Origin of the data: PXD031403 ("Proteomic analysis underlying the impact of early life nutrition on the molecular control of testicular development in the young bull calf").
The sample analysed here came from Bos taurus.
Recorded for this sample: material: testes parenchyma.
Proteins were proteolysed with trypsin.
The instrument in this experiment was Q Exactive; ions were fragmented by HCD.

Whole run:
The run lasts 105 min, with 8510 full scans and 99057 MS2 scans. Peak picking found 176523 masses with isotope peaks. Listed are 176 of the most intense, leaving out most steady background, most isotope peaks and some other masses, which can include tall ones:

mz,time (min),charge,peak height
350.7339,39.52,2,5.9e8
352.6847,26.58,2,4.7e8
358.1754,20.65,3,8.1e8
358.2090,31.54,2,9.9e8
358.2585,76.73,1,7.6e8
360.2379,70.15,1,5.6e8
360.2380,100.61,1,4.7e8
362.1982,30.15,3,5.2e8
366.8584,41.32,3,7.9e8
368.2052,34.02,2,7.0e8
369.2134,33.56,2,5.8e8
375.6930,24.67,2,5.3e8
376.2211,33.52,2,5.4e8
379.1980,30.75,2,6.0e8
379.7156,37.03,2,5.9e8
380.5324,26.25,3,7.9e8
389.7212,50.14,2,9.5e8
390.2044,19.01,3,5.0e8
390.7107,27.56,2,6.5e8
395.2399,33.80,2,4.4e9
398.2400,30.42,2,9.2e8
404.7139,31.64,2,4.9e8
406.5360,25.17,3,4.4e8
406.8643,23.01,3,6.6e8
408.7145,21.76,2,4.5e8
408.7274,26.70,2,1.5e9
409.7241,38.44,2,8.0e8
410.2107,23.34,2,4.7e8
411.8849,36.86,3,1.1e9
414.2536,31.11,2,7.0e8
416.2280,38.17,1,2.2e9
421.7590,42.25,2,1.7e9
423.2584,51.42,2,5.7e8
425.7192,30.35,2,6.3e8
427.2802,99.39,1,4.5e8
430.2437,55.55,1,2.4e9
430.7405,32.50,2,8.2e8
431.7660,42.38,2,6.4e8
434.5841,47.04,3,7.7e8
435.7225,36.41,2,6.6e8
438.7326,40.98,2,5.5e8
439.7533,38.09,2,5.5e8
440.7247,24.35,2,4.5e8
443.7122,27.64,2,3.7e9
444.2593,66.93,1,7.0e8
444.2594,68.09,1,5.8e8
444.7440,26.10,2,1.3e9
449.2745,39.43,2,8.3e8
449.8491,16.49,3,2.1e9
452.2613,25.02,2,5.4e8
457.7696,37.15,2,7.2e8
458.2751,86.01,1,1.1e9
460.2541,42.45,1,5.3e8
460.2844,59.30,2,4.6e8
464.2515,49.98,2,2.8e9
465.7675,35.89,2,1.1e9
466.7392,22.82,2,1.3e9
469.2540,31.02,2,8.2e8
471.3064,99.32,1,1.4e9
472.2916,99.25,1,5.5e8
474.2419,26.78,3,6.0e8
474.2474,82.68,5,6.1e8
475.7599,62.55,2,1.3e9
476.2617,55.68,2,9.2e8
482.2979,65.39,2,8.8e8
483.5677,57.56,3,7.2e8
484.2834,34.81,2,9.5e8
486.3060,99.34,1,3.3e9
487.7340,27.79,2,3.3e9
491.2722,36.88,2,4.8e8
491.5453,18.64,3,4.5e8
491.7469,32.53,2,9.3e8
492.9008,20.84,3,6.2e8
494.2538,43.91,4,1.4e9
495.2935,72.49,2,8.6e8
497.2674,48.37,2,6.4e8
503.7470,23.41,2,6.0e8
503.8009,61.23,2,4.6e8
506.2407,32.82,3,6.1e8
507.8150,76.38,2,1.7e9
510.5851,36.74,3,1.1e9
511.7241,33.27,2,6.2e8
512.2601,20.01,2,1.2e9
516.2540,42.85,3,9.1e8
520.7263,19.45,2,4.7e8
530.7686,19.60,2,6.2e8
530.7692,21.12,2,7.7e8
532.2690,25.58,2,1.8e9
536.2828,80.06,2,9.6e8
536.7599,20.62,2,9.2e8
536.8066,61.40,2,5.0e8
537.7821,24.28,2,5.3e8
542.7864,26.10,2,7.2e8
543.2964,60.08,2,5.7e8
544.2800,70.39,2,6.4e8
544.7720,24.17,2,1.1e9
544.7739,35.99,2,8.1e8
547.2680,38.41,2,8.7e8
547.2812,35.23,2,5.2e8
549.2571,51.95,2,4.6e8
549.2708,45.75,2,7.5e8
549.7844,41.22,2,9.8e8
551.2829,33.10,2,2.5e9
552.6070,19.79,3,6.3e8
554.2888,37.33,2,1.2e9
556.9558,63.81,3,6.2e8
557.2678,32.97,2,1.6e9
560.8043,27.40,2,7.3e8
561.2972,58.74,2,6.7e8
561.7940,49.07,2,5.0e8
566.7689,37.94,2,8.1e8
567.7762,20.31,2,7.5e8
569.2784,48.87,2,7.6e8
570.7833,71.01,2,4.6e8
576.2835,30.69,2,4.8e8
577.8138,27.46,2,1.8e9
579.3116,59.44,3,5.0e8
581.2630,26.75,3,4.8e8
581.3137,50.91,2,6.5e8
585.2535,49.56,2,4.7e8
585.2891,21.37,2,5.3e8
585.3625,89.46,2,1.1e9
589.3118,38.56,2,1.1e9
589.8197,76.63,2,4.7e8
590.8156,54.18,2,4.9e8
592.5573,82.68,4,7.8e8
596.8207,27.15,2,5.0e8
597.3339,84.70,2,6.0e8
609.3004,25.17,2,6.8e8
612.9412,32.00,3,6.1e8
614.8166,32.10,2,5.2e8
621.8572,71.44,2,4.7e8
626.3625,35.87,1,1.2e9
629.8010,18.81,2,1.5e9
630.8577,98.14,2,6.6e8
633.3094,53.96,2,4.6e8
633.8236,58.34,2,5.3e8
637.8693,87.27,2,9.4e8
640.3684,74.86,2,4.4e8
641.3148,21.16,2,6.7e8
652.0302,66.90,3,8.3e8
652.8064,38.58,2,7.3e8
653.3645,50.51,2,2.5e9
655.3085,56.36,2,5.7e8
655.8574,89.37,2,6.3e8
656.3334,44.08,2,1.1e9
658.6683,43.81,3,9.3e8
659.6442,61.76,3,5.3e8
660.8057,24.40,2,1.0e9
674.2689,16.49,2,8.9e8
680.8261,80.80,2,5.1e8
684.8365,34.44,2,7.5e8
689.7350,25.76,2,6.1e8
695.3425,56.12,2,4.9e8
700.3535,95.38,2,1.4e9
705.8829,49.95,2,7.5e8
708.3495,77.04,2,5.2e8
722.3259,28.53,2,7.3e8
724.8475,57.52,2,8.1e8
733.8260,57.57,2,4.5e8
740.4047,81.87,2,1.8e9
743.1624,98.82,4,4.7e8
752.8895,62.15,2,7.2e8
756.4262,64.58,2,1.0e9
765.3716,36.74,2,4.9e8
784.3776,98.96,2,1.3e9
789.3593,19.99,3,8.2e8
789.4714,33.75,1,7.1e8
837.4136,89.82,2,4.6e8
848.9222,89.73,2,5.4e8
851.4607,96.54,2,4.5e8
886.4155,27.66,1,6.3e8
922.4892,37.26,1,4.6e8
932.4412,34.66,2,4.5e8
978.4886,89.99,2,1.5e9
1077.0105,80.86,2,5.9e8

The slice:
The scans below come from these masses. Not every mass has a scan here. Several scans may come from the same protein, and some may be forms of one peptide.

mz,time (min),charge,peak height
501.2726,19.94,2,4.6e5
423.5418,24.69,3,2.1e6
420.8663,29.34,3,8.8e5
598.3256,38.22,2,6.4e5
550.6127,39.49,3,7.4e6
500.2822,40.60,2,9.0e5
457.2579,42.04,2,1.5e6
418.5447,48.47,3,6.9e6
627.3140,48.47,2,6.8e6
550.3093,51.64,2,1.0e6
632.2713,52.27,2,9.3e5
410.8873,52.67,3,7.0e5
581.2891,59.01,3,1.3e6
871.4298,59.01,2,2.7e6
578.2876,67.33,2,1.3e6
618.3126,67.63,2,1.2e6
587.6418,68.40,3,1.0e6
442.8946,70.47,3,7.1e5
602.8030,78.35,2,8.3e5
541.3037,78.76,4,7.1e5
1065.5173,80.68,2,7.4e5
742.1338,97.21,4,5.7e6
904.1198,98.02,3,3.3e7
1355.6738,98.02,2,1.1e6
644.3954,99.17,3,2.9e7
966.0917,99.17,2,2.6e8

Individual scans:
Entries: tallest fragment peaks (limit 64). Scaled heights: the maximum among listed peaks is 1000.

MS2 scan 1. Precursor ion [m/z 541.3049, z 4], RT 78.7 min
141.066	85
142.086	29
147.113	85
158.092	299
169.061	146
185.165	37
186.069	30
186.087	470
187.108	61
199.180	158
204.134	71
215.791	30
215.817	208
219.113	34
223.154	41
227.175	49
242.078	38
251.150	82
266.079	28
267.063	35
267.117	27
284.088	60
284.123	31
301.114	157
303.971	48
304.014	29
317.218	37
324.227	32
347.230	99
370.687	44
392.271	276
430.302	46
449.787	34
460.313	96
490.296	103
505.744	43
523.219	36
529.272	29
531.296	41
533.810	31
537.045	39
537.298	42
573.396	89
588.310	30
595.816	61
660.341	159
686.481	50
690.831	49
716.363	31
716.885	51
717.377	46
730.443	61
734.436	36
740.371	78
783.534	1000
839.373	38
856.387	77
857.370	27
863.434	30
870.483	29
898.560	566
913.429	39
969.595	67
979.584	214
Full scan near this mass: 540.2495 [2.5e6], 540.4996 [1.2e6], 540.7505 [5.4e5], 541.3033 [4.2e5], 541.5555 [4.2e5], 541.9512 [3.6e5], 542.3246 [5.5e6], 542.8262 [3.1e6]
Plausible peptides:
1. HLQLAIRNDEELNK(cm)LLGK (40%)
Source protein: Histone H2A.J (H2AJ, Q3ZBX9) (or a close relative), if the peptide is right
Identified fragments: 147.11 -> y1, 204.13 -> y2, 317.22 -> y3, 430.30 -> y4, 730.44 -> y6, 251.15 -> b2, 531.30 -> b9^2+, 595.82 -> b10^2+, 660.34 -> b11^2+, 716.89 -> b12^2+, 187.11 -> y2-NH3, 223.15 -> a2, 537.05 -> precursor-NH3^4+, 537.30 -> precursor-NH3^4+ isotope

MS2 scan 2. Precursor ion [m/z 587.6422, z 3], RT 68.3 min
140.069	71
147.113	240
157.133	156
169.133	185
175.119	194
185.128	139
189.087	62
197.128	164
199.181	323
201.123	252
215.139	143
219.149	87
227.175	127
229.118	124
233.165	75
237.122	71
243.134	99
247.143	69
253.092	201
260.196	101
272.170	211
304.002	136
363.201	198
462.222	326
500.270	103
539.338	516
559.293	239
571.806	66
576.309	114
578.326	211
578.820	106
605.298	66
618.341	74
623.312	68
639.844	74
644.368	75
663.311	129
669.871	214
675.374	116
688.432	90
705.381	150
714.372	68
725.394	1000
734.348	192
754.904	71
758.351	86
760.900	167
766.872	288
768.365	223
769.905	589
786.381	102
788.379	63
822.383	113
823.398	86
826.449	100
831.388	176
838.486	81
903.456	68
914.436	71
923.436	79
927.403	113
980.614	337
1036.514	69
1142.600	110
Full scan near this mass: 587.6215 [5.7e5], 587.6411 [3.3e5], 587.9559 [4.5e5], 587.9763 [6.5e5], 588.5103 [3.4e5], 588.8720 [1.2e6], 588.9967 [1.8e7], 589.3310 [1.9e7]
Plausible peptides:
1. DHGLLSYHIPQVEPR (99%)
Source protein: Small ribosomal subunit protein mS40 (MRPS18B, P82918)
Identified fragments: 175.12 -> y1, 272.17 -> y2, 725.39 -> y6, 363.20 -> y6^2+, 838.49 -> y7, 669.87 -> y11^2+, 754.90 -> y13^2+, 253.09 -> b2, 623.31 -> b6, 786.38 -> b7, 923.44 -> b8, 462.22 -> b8^2+, 1036.51 -> b9, 605.30 -> b6-H2O, 768.37 -> b7-H2O

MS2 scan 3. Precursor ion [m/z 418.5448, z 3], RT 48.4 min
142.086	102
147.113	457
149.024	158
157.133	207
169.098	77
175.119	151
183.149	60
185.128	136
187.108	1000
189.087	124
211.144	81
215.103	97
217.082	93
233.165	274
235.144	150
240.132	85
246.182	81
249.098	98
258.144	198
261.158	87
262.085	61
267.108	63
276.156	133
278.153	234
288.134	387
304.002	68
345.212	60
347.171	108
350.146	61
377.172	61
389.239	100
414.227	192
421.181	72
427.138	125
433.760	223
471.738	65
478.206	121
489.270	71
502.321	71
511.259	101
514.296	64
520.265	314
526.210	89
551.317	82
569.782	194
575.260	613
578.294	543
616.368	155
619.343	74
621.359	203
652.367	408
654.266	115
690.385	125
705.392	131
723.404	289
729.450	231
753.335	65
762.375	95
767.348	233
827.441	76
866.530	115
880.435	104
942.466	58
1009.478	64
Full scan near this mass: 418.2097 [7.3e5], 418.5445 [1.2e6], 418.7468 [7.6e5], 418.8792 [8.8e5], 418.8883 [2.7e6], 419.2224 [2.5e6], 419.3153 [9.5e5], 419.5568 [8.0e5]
Plausible peptides:
1. DVPDHAVLEMK (99%)
Source protein: Heterogeneous nuclear ribonucleoprotein U like 1 (HNRNPUL1, F6Q807)
Identified fragments: 147.11 -> y1, 278.15 -> y2, 619.34 -> y5, 690.39 -> y6, 827.44 -> y7, 414.23 -> y7^2+, 942.47 -> y8, 471.74 -> y8^2+, 520.27 -> y9^2+, 215.10 -> b2, 511.26 -> y9-H2O^2+, 187.11 -> a2, 350.15 -> int(PDH), 421.18 -> int(PDHA)
Apparently also in the isolation window: VC(cam)EHLNLLEK (3+, m/z 418.89): 276.16 -> y2, 389.24 -> y3, 502.32 -> y4, 526.21 -> b4, 616.37 -> y5, 729.45 -> y6, 753.34 -> b6

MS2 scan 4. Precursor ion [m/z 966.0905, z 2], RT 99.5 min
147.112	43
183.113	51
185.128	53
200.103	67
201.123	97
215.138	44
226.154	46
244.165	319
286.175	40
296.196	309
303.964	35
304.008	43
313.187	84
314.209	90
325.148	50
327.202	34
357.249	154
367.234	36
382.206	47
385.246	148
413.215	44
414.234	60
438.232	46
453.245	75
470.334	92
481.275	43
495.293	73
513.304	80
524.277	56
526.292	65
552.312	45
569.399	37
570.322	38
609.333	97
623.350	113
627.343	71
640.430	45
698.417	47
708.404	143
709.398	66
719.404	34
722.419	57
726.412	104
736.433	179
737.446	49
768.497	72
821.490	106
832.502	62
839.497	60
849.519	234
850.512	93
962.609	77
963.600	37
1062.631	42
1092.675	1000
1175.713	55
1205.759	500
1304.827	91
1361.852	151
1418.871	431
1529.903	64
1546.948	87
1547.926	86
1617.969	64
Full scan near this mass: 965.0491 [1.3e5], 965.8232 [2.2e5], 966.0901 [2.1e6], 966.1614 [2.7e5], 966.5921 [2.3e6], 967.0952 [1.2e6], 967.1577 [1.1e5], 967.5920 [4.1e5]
Plausible peptides:
1. VTIAQGGVLPNIQAVLLPK (99%)
Source protein: Histone H2A.J (H2AJ, Q3ZBX9) (or a close relative)
Identified fragments: 147.11 -> y1, 244.17 -> y2, 357.25 -> y3, 470.33 -> y4, 569.40 -> y5, 640.43 -> y6, 768.50 -> y7, 1092.68 -> y10, 1205.76 -> y11, 1304.83 -> y12, 1361.85 -> y13, 1418.87 -> y14, 1617.97 -> y16, 201.12 -> b2, 314.21 -> b3, 385.25 -> b4, 513.30 -> b5, 570.32 -> b6, 627.34 -> b7, 726.41 -> b8, 839.50 -> b9, 226.15 -> y2-H2O, 1529.90 -> y15-NH3, 183.11 -> b2-H2O, 296.20 -> b3-H2O, 367.23 -> b4-H2O, 495.29 -> b5-H2O, 552.31 -> b6-H2O, 609.33 -> b7-H2O, 708.40 -> b8-H2O, 821.49 -> b9-H2O, 698.42 -> a8, 185.13 -> int(IA), 200.10 -> int(AQ), 215.14 -> int(TI), 286.18 -> int(TIA), 313.19 -> int(IAQ), 327.20 -> int(GGVL), 414.23 -> int(TIAQ), 453.25 -> int(PNIQ), 623.35 -> int(PNIQAV)

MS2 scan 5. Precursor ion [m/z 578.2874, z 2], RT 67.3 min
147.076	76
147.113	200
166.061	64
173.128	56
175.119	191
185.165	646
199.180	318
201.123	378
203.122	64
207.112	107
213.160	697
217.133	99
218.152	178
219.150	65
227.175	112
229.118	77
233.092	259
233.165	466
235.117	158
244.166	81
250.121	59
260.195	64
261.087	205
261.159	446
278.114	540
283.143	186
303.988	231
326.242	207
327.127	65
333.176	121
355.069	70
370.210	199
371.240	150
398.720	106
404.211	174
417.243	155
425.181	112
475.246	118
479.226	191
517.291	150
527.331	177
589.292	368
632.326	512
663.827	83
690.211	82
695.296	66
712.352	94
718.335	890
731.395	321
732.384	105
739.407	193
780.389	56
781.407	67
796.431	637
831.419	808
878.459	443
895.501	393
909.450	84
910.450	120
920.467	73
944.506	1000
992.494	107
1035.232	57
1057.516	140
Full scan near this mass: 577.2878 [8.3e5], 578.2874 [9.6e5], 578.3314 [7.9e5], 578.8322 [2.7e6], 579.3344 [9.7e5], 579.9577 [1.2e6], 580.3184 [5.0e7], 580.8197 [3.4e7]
Plausible peptides:
1. YNFVDIADAK (99%)
Source protein: Cytochrome c oxidase assembly factor 1 (COA1, A0AAA9SDW3)
Identified fragments: 147.11 -> y1, 218.15 -> y2, 333.18 -> y3, 404.21 -> y4, 517.29 -> y5, 632.33 -> y6, 731.40 -> y7, 878.46 -> y8, 992.49 -> y9, 278.11 -> b2, 425.18 -> b3, 201.12 -> y2-NH3, 261.09 -> b2-NH3, 250.12 -> a2
Apparently also in the isolation window: FLVGPDGVPVR (2+, m/z 578.33): 175.12 -> y1, 261.16 -> b2, 371.24 -> y3, 527.33 -> y5, 739.41 -> y7, 796.43 -> y8, 895.50 -> y9

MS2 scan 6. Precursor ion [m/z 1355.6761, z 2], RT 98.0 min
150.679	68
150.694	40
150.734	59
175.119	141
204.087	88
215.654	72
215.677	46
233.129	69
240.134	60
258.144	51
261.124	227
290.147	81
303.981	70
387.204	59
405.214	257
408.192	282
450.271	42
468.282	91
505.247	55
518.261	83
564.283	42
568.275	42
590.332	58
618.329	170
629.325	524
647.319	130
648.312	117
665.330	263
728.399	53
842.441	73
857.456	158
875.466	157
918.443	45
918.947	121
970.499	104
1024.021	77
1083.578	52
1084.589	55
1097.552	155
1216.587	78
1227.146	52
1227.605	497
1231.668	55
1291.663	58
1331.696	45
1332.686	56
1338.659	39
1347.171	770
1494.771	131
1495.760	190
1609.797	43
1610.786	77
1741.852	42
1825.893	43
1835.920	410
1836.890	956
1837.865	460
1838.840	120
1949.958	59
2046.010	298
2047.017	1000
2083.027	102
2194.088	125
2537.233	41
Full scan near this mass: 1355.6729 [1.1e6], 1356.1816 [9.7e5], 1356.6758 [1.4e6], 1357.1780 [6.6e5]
Plausible peptides:
1. EKPYFPIPEDYTFIQNVPLEDR (99%)
Source protein: Heterogeneous nuclear ribonucleoprotein U (HNRNPU, A2VDN7)
Identified fragments: 175.12 -> y1, 290.15 -> y2, 629.33 -> y5, 728.40 -> y6, 842.44 -> y7, 970.50 -> y8, 1083.58 -> y9, 1331.70 -> y11, 1494.77 -> y12, 1609.80 -> y13, 918.44 -> y15^2+, 2046.01 -> y17, 258.14 -> b2, 518.26 -> b4, 665.33 -> b5, 875.47 -> b7, 1216.59 -> b10, 240.13 -> b2-H2O, 647.32 -> b5-H2O, 857.46 -> b7-H2O, 1347.17 -> precursor-NH3^2+, 408.19 -> int(PYF), 505.25 -> int(PYFP), 618.33 -> int(PYFPI), 1084.59 -> y9 isotope, 1610.79 -> y13 isotope

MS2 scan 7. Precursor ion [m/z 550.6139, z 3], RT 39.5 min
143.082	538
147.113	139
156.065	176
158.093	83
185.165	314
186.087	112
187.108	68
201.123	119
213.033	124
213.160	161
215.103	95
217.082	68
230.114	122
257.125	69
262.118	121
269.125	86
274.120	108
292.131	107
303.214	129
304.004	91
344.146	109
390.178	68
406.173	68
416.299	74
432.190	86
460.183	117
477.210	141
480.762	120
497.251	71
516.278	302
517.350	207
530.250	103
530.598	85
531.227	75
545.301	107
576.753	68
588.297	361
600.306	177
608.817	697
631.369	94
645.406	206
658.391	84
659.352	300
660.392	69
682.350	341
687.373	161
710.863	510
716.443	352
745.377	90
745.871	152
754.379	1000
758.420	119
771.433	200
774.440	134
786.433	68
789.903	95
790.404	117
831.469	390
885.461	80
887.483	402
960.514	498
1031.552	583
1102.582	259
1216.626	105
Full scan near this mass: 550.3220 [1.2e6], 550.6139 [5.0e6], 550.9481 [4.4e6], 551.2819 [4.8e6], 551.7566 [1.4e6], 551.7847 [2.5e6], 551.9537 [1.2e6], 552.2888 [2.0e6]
Plausible peptides:
1. AASGFNAAEDAQTLRK (99%)
Source protein: Annexin A4 (ANXA4, P13214)
Identified fragments: 147.11 -> y1, 303.21 -> y2, 416.30 -> y3, 517.35 -> y4, 645.41 -> y5, 716.44 -> y6, 831.47 -> y7, 960.51 -> y8, 480.76 -> y8^2+, 1031.55 -> y9, 516.28 -> y9^2+, 1102.58 -> y10, 1216.63 -> y11, 608.82 -> y11^2+, 682.35 -> y12^2+, 710.86 -> y13^2+, 754.38 -> y14^2+, 789.90 -> y15^2+, 143.08 -> b2, 230.11 -> b3, 600.31 -> y11-NH3^2+, 745.38 -> y14-H2O^2+, 745.87 -> y14-NH3^2+, 269.13 -> b4-H2O, 531.23 -> b6-NH3, 158.09 -> int(NA-CO), 186.09 -> int(NA), 257.13 -> int(NAA), 262.12 -> int(FN), 274.12 -> int(SGF-H2O), 292.13 -> int(SGF), 390.18 -> int(GFNA), 406.17 -> int(SGFN), 790.40 -> y15^2+ isotope
Apparently also in the isolation window: IVTVVPQDTK (2+, m/z 550.32): 213.16 -> b2, 588.30 -> y5, 687.37 -> y6, 786.43 -> y7, 887.48 -> y8

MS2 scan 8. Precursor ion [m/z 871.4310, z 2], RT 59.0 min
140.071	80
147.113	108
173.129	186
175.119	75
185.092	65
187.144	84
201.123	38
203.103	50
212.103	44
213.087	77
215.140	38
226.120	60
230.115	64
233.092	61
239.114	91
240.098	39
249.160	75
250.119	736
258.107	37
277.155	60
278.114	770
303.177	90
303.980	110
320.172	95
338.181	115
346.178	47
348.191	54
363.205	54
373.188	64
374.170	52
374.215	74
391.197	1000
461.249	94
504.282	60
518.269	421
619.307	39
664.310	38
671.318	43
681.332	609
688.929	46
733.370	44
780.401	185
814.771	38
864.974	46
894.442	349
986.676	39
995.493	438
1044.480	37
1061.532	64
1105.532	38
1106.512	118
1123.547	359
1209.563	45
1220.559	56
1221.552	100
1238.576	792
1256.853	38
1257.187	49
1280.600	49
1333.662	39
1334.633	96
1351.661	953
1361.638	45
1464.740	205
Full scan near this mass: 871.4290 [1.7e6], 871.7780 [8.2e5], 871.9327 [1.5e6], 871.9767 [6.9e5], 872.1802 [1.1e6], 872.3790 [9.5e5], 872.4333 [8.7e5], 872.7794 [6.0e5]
Plausible peptides:
1. NYILDQTNVYGSAQR (99%)
Source protein: Heterogeneous nuclear ribonucleoprotein U like 1 (HNRNPUL1, F6Q807)
Identified fragments: 175.12 -> y1, 303.18 -> y2, 374.22 -> y3, 461.25 -> y4, 518.27 -> y5, 681.33 -> y6, 780.40 -> y7, 894.44 -> y8, 995.49 -> y9, 1123.55 -> y10, 1238.58 -> y11, 1351.66 -> y12, 1464.74 -> y13, 278.11 -> b2, 391.20 -> b3, 504.28 -> b4, 619.31 -> b5, 1061.53 -> b9, 664.31 -> y6-NH3, 1105.53 -> y10-H2O, 1106.51 -> y10-NH3, 1220.56 -> y11-H2O, 1221.55 -> y11-NH3, 1333.66 -> y12-H2O, 1334.63 -> y12-NH3, 373.19 -> b3-H2O, 374.17 -> b3-NH3, 250.12 -> a2, 363.21 -> a3, 212.10 -> int(QT-H2O), 230.12 -> int(QT), 249.16 -> int(YI-CO), 277.16 -> int(YI)

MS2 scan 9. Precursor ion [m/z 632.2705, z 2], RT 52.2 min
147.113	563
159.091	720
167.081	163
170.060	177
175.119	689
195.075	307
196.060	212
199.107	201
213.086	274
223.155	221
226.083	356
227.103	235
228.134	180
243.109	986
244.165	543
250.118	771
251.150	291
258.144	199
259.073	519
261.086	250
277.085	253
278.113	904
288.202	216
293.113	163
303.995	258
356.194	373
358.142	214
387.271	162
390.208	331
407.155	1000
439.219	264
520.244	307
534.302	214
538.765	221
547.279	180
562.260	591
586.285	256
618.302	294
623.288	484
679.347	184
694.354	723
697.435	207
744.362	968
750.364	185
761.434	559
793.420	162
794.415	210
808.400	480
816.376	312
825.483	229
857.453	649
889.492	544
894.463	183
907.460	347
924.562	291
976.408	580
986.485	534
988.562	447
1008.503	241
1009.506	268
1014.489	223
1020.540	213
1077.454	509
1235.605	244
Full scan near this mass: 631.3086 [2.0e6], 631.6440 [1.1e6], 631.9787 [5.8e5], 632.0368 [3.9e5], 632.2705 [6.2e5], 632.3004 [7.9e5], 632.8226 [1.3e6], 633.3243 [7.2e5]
Plausible peptides:
1. WTC(cam)TEFYEK (90%)
Source protein: TSC22 domain family member 1 (TSC22D1, F1N4X3)
Identified fragments: 147.11 -> y1, 439.22 -> y3, 586.29 -> y4, 816.38 -> y6, 976.41 -> y7, 1077.45 -> y8, 258.14 -> y2-H2O, 159.09 -> imm(W)
Apparently also in the isolation window: EM(ox)VQNLM(ox)VLR (2+, m/z 632.82): 175.12 -> y1, 277.09 -> b2, 288.20 -> y2, 387.27 -> y3, 534.30 -> y4, 761.43 -> y6, 889.49 -> y7, 988.56 -> y8

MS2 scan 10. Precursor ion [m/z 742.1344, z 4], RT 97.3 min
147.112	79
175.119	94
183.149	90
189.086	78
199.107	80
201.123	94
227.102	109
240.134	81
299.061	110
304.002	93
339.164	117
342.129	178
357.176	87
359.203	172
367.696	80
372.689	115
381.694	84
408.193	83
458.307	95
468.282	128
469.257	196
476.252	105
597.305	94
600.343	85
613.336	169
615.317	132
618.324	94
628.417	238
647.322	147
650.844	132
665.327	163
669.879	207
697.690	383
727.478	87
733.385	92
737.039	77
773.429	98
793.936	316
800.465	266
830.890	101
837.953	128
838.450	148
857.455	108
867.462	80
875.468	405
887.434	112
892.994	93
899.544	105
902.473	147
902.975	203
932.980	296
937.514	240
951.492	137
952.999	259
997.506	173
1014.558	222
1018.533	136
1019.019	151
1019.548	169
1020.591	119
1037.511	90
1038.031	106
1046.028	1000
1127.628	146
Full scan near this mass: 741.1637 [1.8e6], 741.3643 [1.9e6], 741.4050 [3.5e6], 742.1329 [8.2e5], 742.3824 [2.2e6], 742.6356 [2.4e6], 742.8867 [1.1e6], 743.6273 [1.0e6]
Against scan 6, the neutral mass is about 255.17 Da heavier. The peaks in common include scan 6's b5, b7 and y1. Shifted by that mass, divided by the ion's charge: scan 6's y15^2+ to 1046.03 (y17^2+ here).
Plausible peptides:
1. EKPYFPIPEDYTFIQNVPLEDRVR (90%)
Source protein: Heterogeneous nuclear ribonucleoprotein U (HNRNPU, A2VDN7)
Identified fragments: 175.12 -> y1, 613.34 -> y10^2+, 669.88 -> y11^2+, 793.94 -> y13^2+, 932.98 -> y15^2+, 997.51 -> y16^2+, 1046.03 -> y17^2+, 697.69 -> y17^3+, 665.33 -> b5, 381.69 -> b6^2+, 875.47 -> b7, 867.46 -> y7-NH3, 1037.51 -> y17-NH3^2+, 240.13 -> b2-H2O, 647.32 -> b5-H2O, 372.69 -> b6-H2O^2+, 857.46 -> b7-H2O, 342.13 -> int(PED), 408.19 -> int(PYF), 618.32 -> int(PYFPI)

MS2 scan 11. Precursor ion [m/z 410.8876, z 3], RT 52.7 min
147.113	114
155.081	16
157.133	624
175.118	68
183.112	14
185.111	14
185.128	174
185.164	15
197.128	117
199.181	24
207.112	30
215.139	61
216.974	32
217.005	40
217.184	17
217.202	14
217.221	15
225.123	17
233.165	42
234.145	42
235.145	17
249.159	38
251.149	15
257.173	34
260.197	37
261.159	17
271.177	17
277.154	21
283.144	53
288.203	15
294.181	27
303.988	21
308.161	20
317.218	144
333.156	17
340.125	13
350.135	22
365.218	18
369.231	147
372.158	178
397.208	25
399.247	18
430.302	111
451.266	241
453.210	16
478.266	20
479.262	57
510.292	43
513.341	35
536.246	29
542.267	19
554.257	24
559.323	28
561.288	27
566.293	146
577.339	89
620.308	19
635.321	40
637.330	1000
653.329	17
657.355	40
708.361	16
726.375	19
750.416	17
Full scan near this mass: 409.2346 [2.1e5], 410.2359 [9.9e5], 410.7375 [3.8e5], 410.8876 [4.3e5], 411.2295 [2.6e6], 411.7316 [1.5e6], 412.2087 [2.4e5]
Plausible peptides:
1. SDHLTVVNAFK (90%)
Source protein: ATP-dependent DNA/RNA helicase DHX36 (DHX36, Q05B79)
Identified fragments: 147.11 -> y1, 294.18 -> y2, 365.22 -> y3, 183.11 -> y3^2+, 479.26 -> y4, 340.13 -> b3, 453.21 -> b4, 554.26 -> b5, 653.33 -> b6, 277.15 -> y2-NH3, 536.25 -> b5-H2O, 635.32 -> b6-H2O

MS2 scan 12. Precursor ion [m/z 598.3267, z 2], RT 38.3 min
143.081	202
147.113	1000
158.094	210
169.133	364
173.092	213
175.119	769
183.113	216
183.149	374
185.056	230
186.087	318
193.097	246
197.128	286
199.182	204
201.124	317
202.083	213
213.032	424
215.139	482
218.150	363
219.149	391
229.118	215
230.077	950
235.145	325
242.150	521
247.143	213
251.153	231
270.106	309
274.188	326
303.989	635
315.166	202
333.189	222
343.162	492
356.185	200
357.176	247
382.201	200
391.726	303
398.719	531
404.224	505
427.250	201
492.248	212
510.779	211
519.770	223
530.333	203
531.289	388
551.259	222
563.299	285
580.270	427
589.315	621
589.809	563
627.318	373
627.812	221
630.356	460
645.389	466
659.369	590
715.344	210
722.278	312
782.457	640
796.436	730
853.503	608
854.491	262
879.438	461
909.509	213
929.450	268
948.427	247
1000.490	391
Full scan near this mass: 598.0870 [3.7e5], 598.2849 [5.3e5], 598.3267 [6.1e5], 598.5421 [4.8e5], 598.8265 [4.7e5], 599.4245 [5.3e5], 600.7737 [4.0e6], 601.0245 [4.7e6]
Plausible peptides:
1. DNLAHSLQVAK (99%)
Source protein: Ciliary rootlet coiled-coil, rootletin (CROCC, E1BBS9)
Identified fragments: 147.11 -> y1, 218.15 -> y2, 645.39 -> y6, 782.46 -> y7, 391.73 -> y7^2+, 853.50 -> y8, 427.25 -> y8^2+, 230.08 -> b2, 343.16 -> b3, 551.26 -> b5, 879.44 -> b8, 201.12 -> y2-NH3, 202.08 -> a2, 315.17 -> a3, 589.32 -> precursor-H2O^2+, 589.81 -> precursor-NH3^2+

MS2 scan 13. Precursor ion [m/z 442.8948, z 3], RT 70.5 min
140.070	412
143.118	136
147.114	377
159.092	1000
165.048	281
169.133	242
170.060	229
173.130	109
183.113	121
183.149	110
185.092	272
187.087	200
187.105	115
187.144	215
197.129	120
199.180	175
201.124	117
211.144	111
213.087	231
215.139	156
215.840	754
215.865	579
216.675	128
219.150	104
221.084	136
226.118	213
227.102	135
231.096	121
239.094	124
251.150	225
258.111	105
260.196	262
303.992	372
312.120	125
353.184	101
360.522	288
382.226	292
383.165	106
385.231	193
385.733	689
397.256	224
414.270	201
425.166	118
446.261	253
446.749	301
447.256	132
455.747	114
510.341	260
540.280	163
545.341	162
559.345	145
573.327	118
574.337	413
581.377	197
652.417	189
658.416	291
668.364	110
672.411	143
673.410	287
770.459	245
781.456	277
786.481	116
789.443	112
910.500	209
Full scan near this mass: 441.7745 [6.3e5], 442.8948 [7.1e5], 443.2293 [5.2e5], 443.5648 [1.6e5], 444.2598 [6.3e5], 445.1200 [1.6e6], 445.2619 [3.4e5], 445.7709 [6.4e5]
Plausible peptides:
1. ETWEEAALHLK (99%)
Source protein: Nucleotide triphosphate diphosphatase NUDT15 (NUDT15, E1B7T3)
Identified fragments: 147.11 -> y1, 260.20 -> y2, 397.26 -> y3, 510.34 -> y4, 581.38 -> y5, 652.42 -> y6, 781.46 -> y7, 910.50 -> y8, 455.75 -> y8^2+, 231.10 -> b2, 382.23 -> y7-H2O^2+, 446.75 -> y8-H2O^2+, 540.28 -> y9-NH3^2+, 213.09 -> b2-H2O, 159.09 -> imm(W)

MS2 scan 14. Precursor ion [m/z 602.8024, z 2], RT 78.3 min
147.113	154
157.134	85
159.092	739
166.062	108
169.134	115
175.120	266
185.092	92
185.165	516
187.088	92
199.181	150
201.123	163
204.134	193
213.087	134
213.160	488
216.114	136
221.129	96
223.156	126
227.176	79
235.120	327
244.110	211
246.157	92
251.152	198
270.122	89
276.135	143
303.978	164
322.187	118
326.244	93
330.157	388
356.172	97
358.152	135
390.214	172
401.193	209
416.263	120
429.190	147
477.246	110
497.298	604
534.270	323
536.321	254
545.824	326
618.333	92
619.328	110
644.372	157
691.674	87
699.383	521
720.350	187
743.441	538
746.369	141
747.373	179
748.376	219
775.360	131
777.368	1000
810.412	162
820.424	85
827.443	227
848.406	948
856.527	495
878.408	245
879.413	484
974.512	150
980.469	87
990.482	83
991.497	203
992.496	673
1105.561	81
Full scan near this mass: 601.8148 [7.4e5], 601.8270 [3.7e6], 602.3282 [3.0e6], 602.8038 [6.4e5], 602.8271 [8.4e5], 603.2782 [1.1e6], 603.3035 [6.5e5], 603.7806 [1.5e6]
Plausible peptides:
1. ETFQYTLFR (90%)
Source protein: Protein arginine N-methyltransferase 9 (PRMT9, A5PJT3)
Identified fragments: 175.12 -> y1, 322.19 -> y2, 536.32 -> y4, 699.38 -> y5, 827.44 -> y6, 974.51 -> y7, 810.41 -> y6-NH3, 213.09 -> b2-H2O
Apparently also in the isolation window: GGGWAGWGSWGK (2+, m/z 603.28): 147.11 -> y1, 204.13 -> y2, 358.15 -> b4, 390.21 -> y3, 429.19 -> b5, 477.25 -> y4, 534.27 -> y5, 720.35 -> y6, 777.37 -> y7, 848.41 -> y8

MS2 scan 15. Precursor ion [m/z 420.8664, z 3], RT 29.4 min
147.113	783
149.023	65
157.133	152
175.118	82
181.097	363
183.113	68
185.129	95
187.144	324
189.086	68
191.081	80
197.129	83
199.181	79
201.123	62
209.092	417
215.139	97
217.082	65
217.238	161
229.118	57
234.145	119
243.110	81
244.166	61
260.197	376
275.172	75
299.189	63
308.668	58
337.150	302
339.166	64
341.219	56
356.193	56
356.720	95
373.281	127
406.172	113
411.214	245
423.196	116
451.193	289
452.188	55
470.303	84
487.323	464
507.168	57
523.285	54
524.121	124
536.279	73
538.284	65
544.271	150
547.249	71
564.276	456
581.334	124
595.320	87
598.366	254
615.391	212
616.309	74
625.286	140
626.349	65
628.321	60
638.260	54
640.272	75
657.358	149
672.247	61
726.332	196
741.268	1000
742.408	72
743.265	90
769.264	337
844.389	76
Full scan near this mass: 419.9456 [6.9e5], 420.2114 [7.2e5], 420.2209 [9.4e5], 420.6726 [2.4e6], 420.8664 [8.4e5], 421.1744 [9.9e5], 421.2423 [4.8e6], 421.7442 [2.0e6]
Plausible peptides:
1. LDTSSEASHWK (90%)
Source protein: Protein arginine N-methyltransferase 9 (PRMT9, A5PJT3)
Identified fragments: 147.11 -> y1, 628.32 -> y5, 844.39 -> y7, 229.12 -> b2, 201.12 -> a2

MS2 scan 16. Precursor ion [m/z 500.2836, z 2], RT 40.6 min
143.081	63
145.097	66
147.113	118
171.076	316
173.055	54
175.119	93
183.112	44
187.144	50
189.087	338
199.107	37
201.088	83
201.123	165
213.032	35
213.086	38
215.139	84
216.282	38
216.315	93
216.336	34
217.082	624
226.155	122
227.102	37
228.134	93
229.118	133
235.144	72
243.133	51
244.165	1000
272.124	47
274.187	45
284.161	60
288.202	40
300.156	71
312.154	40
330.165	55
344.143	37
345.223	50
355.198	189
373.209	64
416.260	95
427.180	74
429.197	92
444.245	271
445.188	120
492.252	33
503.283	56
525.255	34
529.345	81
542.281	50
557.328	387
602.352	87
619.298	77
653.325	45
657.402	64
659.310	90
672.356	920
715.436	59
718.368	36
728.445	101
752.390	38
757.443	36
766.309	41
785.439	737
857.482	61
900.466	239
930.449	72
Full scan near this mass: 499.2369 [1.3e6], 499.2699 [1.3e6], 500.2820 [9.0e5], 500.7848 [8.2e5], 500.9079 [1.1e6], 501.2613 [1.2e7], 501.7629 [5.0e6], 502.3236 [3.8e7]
Plausible peptides:
1. AAEAQLAGLR (90%)
Source protein: Ciliary rootlet coiled-coil, rootletin (CROCC, E1BBS9)
Identified fragments: 175.12 -> y1, 288.20 -> y2, 345.22 -> y3, 416.26 -> y4, 529.35 -> y5, 657.40 -> y6, 728.45 -> y7, 857.48 -> y8, 143.08 -> b2, 272.12 -> b3
Apparently also in the isolation window: TDIDIAEPK (2+, m/z 501.26): 147.11 -> y1, 217.08 -> b2, 244.17 -> y2, 330.17 -> b3, 373.21 -> y3, 444.25 -> y4, 445.19 -> b4, 557.33 -> y5, 672.36 -> y6, 785.44 -> y7, 900.47 -> y8

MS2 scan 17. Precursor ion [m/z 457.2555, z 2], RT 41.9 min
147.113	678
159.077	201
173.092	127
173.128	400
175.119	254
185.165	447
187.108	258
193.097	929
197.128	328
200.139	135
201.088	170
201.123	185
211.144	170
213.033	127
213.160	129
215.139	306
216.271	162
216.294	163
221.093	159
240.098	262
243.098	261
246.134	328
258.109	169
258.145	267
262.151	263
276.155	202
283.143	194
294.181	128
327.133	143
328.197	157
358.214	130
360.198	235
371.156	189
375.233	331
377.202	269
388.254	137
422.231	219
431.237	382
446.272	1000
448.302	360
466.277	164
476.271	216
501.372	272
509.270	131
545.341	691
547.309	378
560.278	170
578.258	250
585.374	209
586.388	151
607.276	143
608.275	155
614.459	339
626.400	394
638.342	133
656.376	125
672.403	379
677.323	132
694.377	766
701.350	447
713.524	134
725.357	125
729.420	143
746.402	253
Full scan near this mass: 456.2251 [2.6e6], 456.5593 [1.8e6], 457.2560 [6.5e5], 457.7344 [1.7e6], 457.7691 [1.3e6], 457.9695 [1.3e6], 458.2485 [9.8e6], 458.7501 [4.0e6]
Plausible peptides:
1. VLYYVEK (85%)
Source protein: Immunoglobulin like domain containing receptor 2 (ILDR2, A0A3Q1LNV8)
Identified fragments: 147.11 -> y1, 276.16 -> y2, 701.35 -> y5, 213.16 -> b2, 258.15 -> y2-H2O, 358.21 -> b3-H2O, 185.17 -> a2

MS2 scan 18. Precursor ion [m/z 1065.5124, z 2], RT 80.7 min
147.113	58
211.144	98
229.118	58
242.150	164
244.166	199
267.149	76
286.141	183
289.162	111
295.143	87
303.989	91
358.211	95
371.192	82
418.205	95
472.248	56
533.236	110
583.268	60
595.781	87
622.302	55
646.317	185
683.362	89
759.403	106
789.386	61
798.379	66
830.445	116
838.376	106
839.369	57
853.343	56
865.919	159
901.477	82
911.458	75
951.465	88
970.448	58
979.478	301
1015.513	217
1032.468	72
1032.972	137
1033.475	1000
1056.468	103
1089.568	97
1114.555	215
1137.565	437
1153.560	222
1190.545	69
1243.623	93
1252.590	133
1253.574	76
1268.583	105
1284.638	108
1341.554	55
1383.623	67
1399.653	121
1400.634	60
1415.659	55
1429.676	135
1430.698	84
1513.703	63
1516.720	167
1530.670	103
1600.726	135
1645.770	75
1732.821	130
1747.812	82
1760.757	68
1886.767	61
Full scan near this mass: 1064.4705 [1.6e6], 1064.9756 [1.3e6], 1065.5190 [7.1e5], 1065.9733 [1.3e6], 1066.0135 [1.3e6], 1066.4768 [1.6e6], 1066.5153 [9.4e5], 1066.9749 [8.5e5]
Plausible peptides:
1. TAPLFSNDGLYLSESETASK (99%)
Source protein: Ankyrin repeat and LEM domain-containing protein 2 (ANKLE2, E1BFD1)
Identified fragments: 147.11 -> y1, 622.30 -> y6, 838.38 -> y8, 951.47 -> y9, 1284.64 -> y12, 1399.65 -> y13, 1513.70 -> y14, 1600.73 -> y15, 1747.81 -> y16, 979.48 -> y18^2+, 242.15 -> a3

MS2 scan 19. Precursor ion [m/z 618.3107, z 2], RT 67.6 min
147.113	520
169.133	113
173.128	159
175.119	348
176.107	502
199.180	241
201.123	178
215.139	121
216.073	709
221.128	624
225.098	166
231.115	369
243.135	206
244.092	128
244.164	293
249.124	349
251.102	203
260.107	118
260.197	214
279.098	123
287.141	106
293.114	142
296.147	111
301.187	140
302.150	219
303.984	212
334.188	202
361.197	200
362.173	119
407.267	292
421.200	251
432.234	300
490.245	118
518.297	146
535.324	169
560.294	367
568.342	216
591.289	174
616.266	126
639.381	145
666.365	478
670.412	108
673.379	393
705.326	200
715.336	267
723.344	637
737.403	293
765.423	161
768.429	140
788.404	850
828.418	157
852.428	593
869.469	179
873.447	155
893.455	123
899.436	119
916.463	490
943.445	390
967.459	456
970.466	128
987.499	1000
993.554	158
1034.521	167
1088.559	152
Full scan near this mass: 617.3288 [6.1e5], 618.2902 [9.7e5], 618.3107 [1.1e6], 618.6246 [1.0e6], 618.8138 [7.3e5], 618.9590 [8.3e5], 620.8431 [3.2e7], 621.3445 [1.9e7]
Plausible peptides:
1. FTAQDLQAWR (99%)
Source protein: GTPase, IMAP family member 1 (GIMAP1, A0AAA9SK91)
Identified fragments: 175.12 -> y1, 361.20 -> y2, 432.23 -> y3, 560.29 -> y4, 673.38 -> y5, 788.40 -> y6, 916.46 -> y7, 987.50 -> y8, 249.12 -> b2, 899.44 -> y7-NH3, 970.47 -> y8-NH3, 231.12 -> b2-H2O, 302.15 -> b3-H2O, 221.13 -> a2

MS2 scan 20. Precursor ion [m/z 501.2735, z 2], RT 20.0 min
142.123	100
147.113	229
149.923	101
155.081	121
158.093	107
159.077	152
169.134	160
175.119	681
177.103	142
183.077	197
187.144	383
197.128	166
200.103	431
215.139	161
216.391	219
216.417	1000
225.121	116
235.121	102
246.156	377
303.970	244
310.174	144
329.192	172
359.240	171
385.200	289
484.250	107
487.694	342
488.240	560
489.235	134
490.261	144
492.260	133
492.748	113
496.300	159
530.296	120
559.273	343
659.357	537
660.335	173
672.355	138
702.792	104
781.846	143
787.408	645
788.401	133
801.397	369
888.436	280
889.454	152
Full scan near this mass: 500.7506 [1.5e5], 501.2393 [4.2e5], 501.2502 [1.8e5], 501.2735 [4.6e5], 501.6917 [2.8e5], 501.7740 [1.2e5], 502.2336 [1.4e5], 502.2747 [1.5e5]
Plausible peptides:
1. LTQEQNIR (98%)
Source protein: Ewing's tumor-associated antigen 1 homolog (ETAA1, Q08DI1)
Identified fragments: 175.12 -> y1, 530.30 -> y4, 659.36 -> y5, 787.41 -> y6, 888.44 -> y7, 215.14 -> b2, 158.09 -> y1-NH3, 385.20 -> y6-H2O^2+, 197.13 -> b2-H2O, 187.14 -> a2, 492.26 -> precursor-H2O^2+

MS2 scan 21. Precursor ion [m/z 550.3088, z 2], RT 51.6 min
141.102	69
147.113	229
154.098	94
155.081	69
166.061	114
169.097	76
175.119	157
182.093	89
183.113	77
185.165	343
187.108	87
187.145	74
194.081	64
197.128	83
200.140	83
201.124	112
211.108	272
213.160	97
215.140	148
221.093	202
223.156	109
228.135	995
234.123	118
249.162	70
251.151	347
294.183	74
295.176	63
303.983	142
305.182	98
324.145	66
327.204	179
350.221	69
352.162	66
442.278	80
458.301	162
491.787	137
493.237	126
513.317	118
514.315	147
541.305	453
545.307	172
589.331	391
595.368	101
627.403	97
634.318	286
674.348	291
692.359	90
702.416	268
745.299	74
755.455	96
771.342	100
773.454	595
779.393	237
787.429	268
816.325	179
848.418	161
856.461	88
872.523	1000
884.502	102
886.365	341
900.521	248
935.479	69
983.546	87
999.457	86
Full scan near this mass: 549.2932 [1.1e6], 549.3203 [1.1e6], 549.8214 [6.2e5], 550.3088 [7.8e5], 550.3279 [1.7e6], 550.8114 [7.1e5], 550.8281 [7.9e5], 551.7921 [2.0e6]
Plausible peptides:
1. QALLEEQLR (99%)
Source protein: Ciliary rootlet coiled-coil, rootletin (CROCC, E1BBS9)
Identified fragments: 175.12 -> y1, 545.31 -> y4, 674.35 -> y5, 787.43 -> y6, 900.52 -> y7, 182.09 -> b2-H2O, 295.18 -> b3-H2O, 541.31 -> precursor-H2O^2+
Apparently also in the isolation window: VQVALGNIASK (2+, m/z 550.33): 147.11 -> y1, 228.14 -> b2, 305.18 -> y3, 327.20 -> b3, 589.33 -> y6, 702.42 -> y7, 773.45 -> y8, 872.52 -> y9

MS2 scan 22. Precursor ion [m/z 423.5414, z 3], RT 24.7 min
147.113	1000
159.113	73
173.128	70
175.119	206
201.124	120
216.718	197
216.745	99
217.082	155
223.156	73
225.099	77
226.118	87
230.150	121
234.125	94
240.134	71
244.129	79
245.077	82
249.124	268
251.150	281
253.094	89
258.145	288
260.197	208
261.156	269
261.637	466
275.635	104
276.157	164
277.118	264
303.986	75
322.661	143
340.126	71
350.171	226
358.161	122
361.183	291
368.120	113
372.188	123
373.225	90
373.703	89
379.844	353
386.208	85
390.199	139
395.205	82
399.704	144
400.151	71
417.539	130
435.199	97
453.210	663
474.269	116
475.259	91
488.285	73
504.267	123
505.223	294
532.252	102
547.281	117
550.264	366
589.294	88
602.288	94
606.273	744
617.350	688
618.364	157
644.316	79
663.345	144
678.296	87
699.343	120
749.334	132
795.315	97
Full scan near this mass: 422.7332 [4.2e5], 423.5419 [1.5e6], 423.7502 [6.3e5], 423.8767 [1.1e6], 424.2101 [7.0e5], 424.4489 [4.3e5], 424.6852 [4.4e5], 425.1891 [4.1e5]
Plausible peptides:
1. LHDSPLTDENK (99%)
Source protein: N-alpha-acetyltransferase 15, NatA auxiliary subunit (NAA15, A0AAA9RY84)
Identified fragments: 147.11 -> y1, 261.16 -> y2, 390.20 -> y3, 505.22 -> y4, 606.27 -> y5, 251.15 -> b2, 453.21 -> b4, 550.26 -> b5, 275.64 -> b5^2+, 663.35 -> b6, 244.13 -> y2-NH3, 372.19 -> y3-H2O, 399.70 -> y7-H2O^2+, 435.20 -> b4-H2O, 532.25 -> b5-H2O, 223.16 -> a2, 417.54 -> precursor-H2O^3+, 217.08 -> int(TD), 225.10 -> int(HD-CO), 245.08 -> int(DE), 253.09 -> int(HD), 340.13 -> int(HDS)

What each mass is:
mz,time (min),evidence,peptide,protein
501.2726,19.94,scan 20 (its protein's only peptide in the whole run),LTQEQNIR,ETAA1 (rests on one peptide)
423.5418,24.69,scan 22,LHDSPLTDENK,NAA15
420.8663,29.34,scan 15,LDTSSEASHWK,PRMT9
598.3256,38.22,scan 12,DNLAHSLQVAK,CROCC
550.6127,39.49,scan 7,AASGFNAAEDAQTLRK,ANXA4
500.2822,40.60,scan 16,AAEAQLAGLR,CROCC
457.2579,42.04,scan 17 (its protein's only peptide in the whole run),VLYYVEK,ILDR2 (rests on one peptide)
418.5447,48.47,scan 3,DVPDHAVLEMK,HNRNPUL1
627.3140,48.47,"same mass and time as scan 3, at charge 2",DVPDHAVLEMK,HNRNPUL1
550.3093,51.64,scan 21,QALLEEQLR,CROCC
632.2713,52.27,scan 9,WTC(cam)TEFYEK,TSC22D1
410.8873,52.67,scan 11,SDHLTVVNAFK,DHX36
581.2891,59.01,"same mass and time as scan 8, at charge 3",NYILDQTNVYGSAQR,HNRNPUL1
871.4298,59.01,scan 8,NYILDQTNVYGSAQR,HNRNPUL1
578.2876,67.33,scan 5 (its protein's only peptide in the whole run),YNFVDIADAK,COA1 (rests on one peptide)
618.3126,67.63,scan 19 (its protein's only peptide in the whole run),FTAQDLQAWR,GIMAP1 (rests on one peptide)
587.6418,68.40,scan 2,DHGLLSYHIPQVEPR,MRPS18B
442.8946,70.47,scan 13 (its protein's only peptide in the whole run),ETWEEAALHLK,NUDT15 (rests on one peptide)
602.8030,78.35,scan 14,ETFQYTLFR,PRMT9
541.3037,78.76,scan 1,HLQLAIRNDEELNK(cm)LLGK (only a guess),"H2AJ (or a close relative), if the peptide is right"
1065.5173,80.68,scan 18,TAPLFSNDGLYLSESETASK,ANKLE2
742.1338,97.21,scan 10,EKPYFPIPEDYTFIQNVPLEDRVR,HNRNPU
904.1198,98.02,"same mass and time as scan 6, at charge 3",EKPYFPIPEDYTFIQNVPLEDR,HNRNPU
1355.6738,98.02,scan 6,EKPYFPIPEDYTFIQNVPLEDR,HNRNPU
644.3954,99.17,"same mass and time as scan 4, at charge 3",VTIAQGGVLPNIQAVLLPK,H2AJ (or a close relative)
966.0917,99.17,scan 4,VTIAQGGVLPNIQAVLLPK,H2AJ (or a close relative)

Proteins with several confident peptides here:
- Scans 3 and 8: 2 peptides of Heterogeneous nuclear ribonucleoprotein U like 1 (HNRNPUL1, F6Q807). These scans cover residues 502-516 and 553-563 of its 869 residues.
- Scans 6 and 10: 2 peptides of Heterogeneous nuclear ribonucleoprotein U (HNRNPU, A2VDN7). These scans cover residues 463-486 of its 825 residues.
- Scans 12, 16 and 21: 3 peptides of Ciliary rootlet coiled-coil, rootletin (CROCC, E1BBS9). These scans cover residues 341-349, 582-592 and 1404-1413 of its 1980 residues.
- Scans 14 and 15: 2 peptides of Protein arginine N-methyltransferase 9 (PRMT9, A5PJT3). These scans cover residues 64-72 and 801-811 of its 846 residues.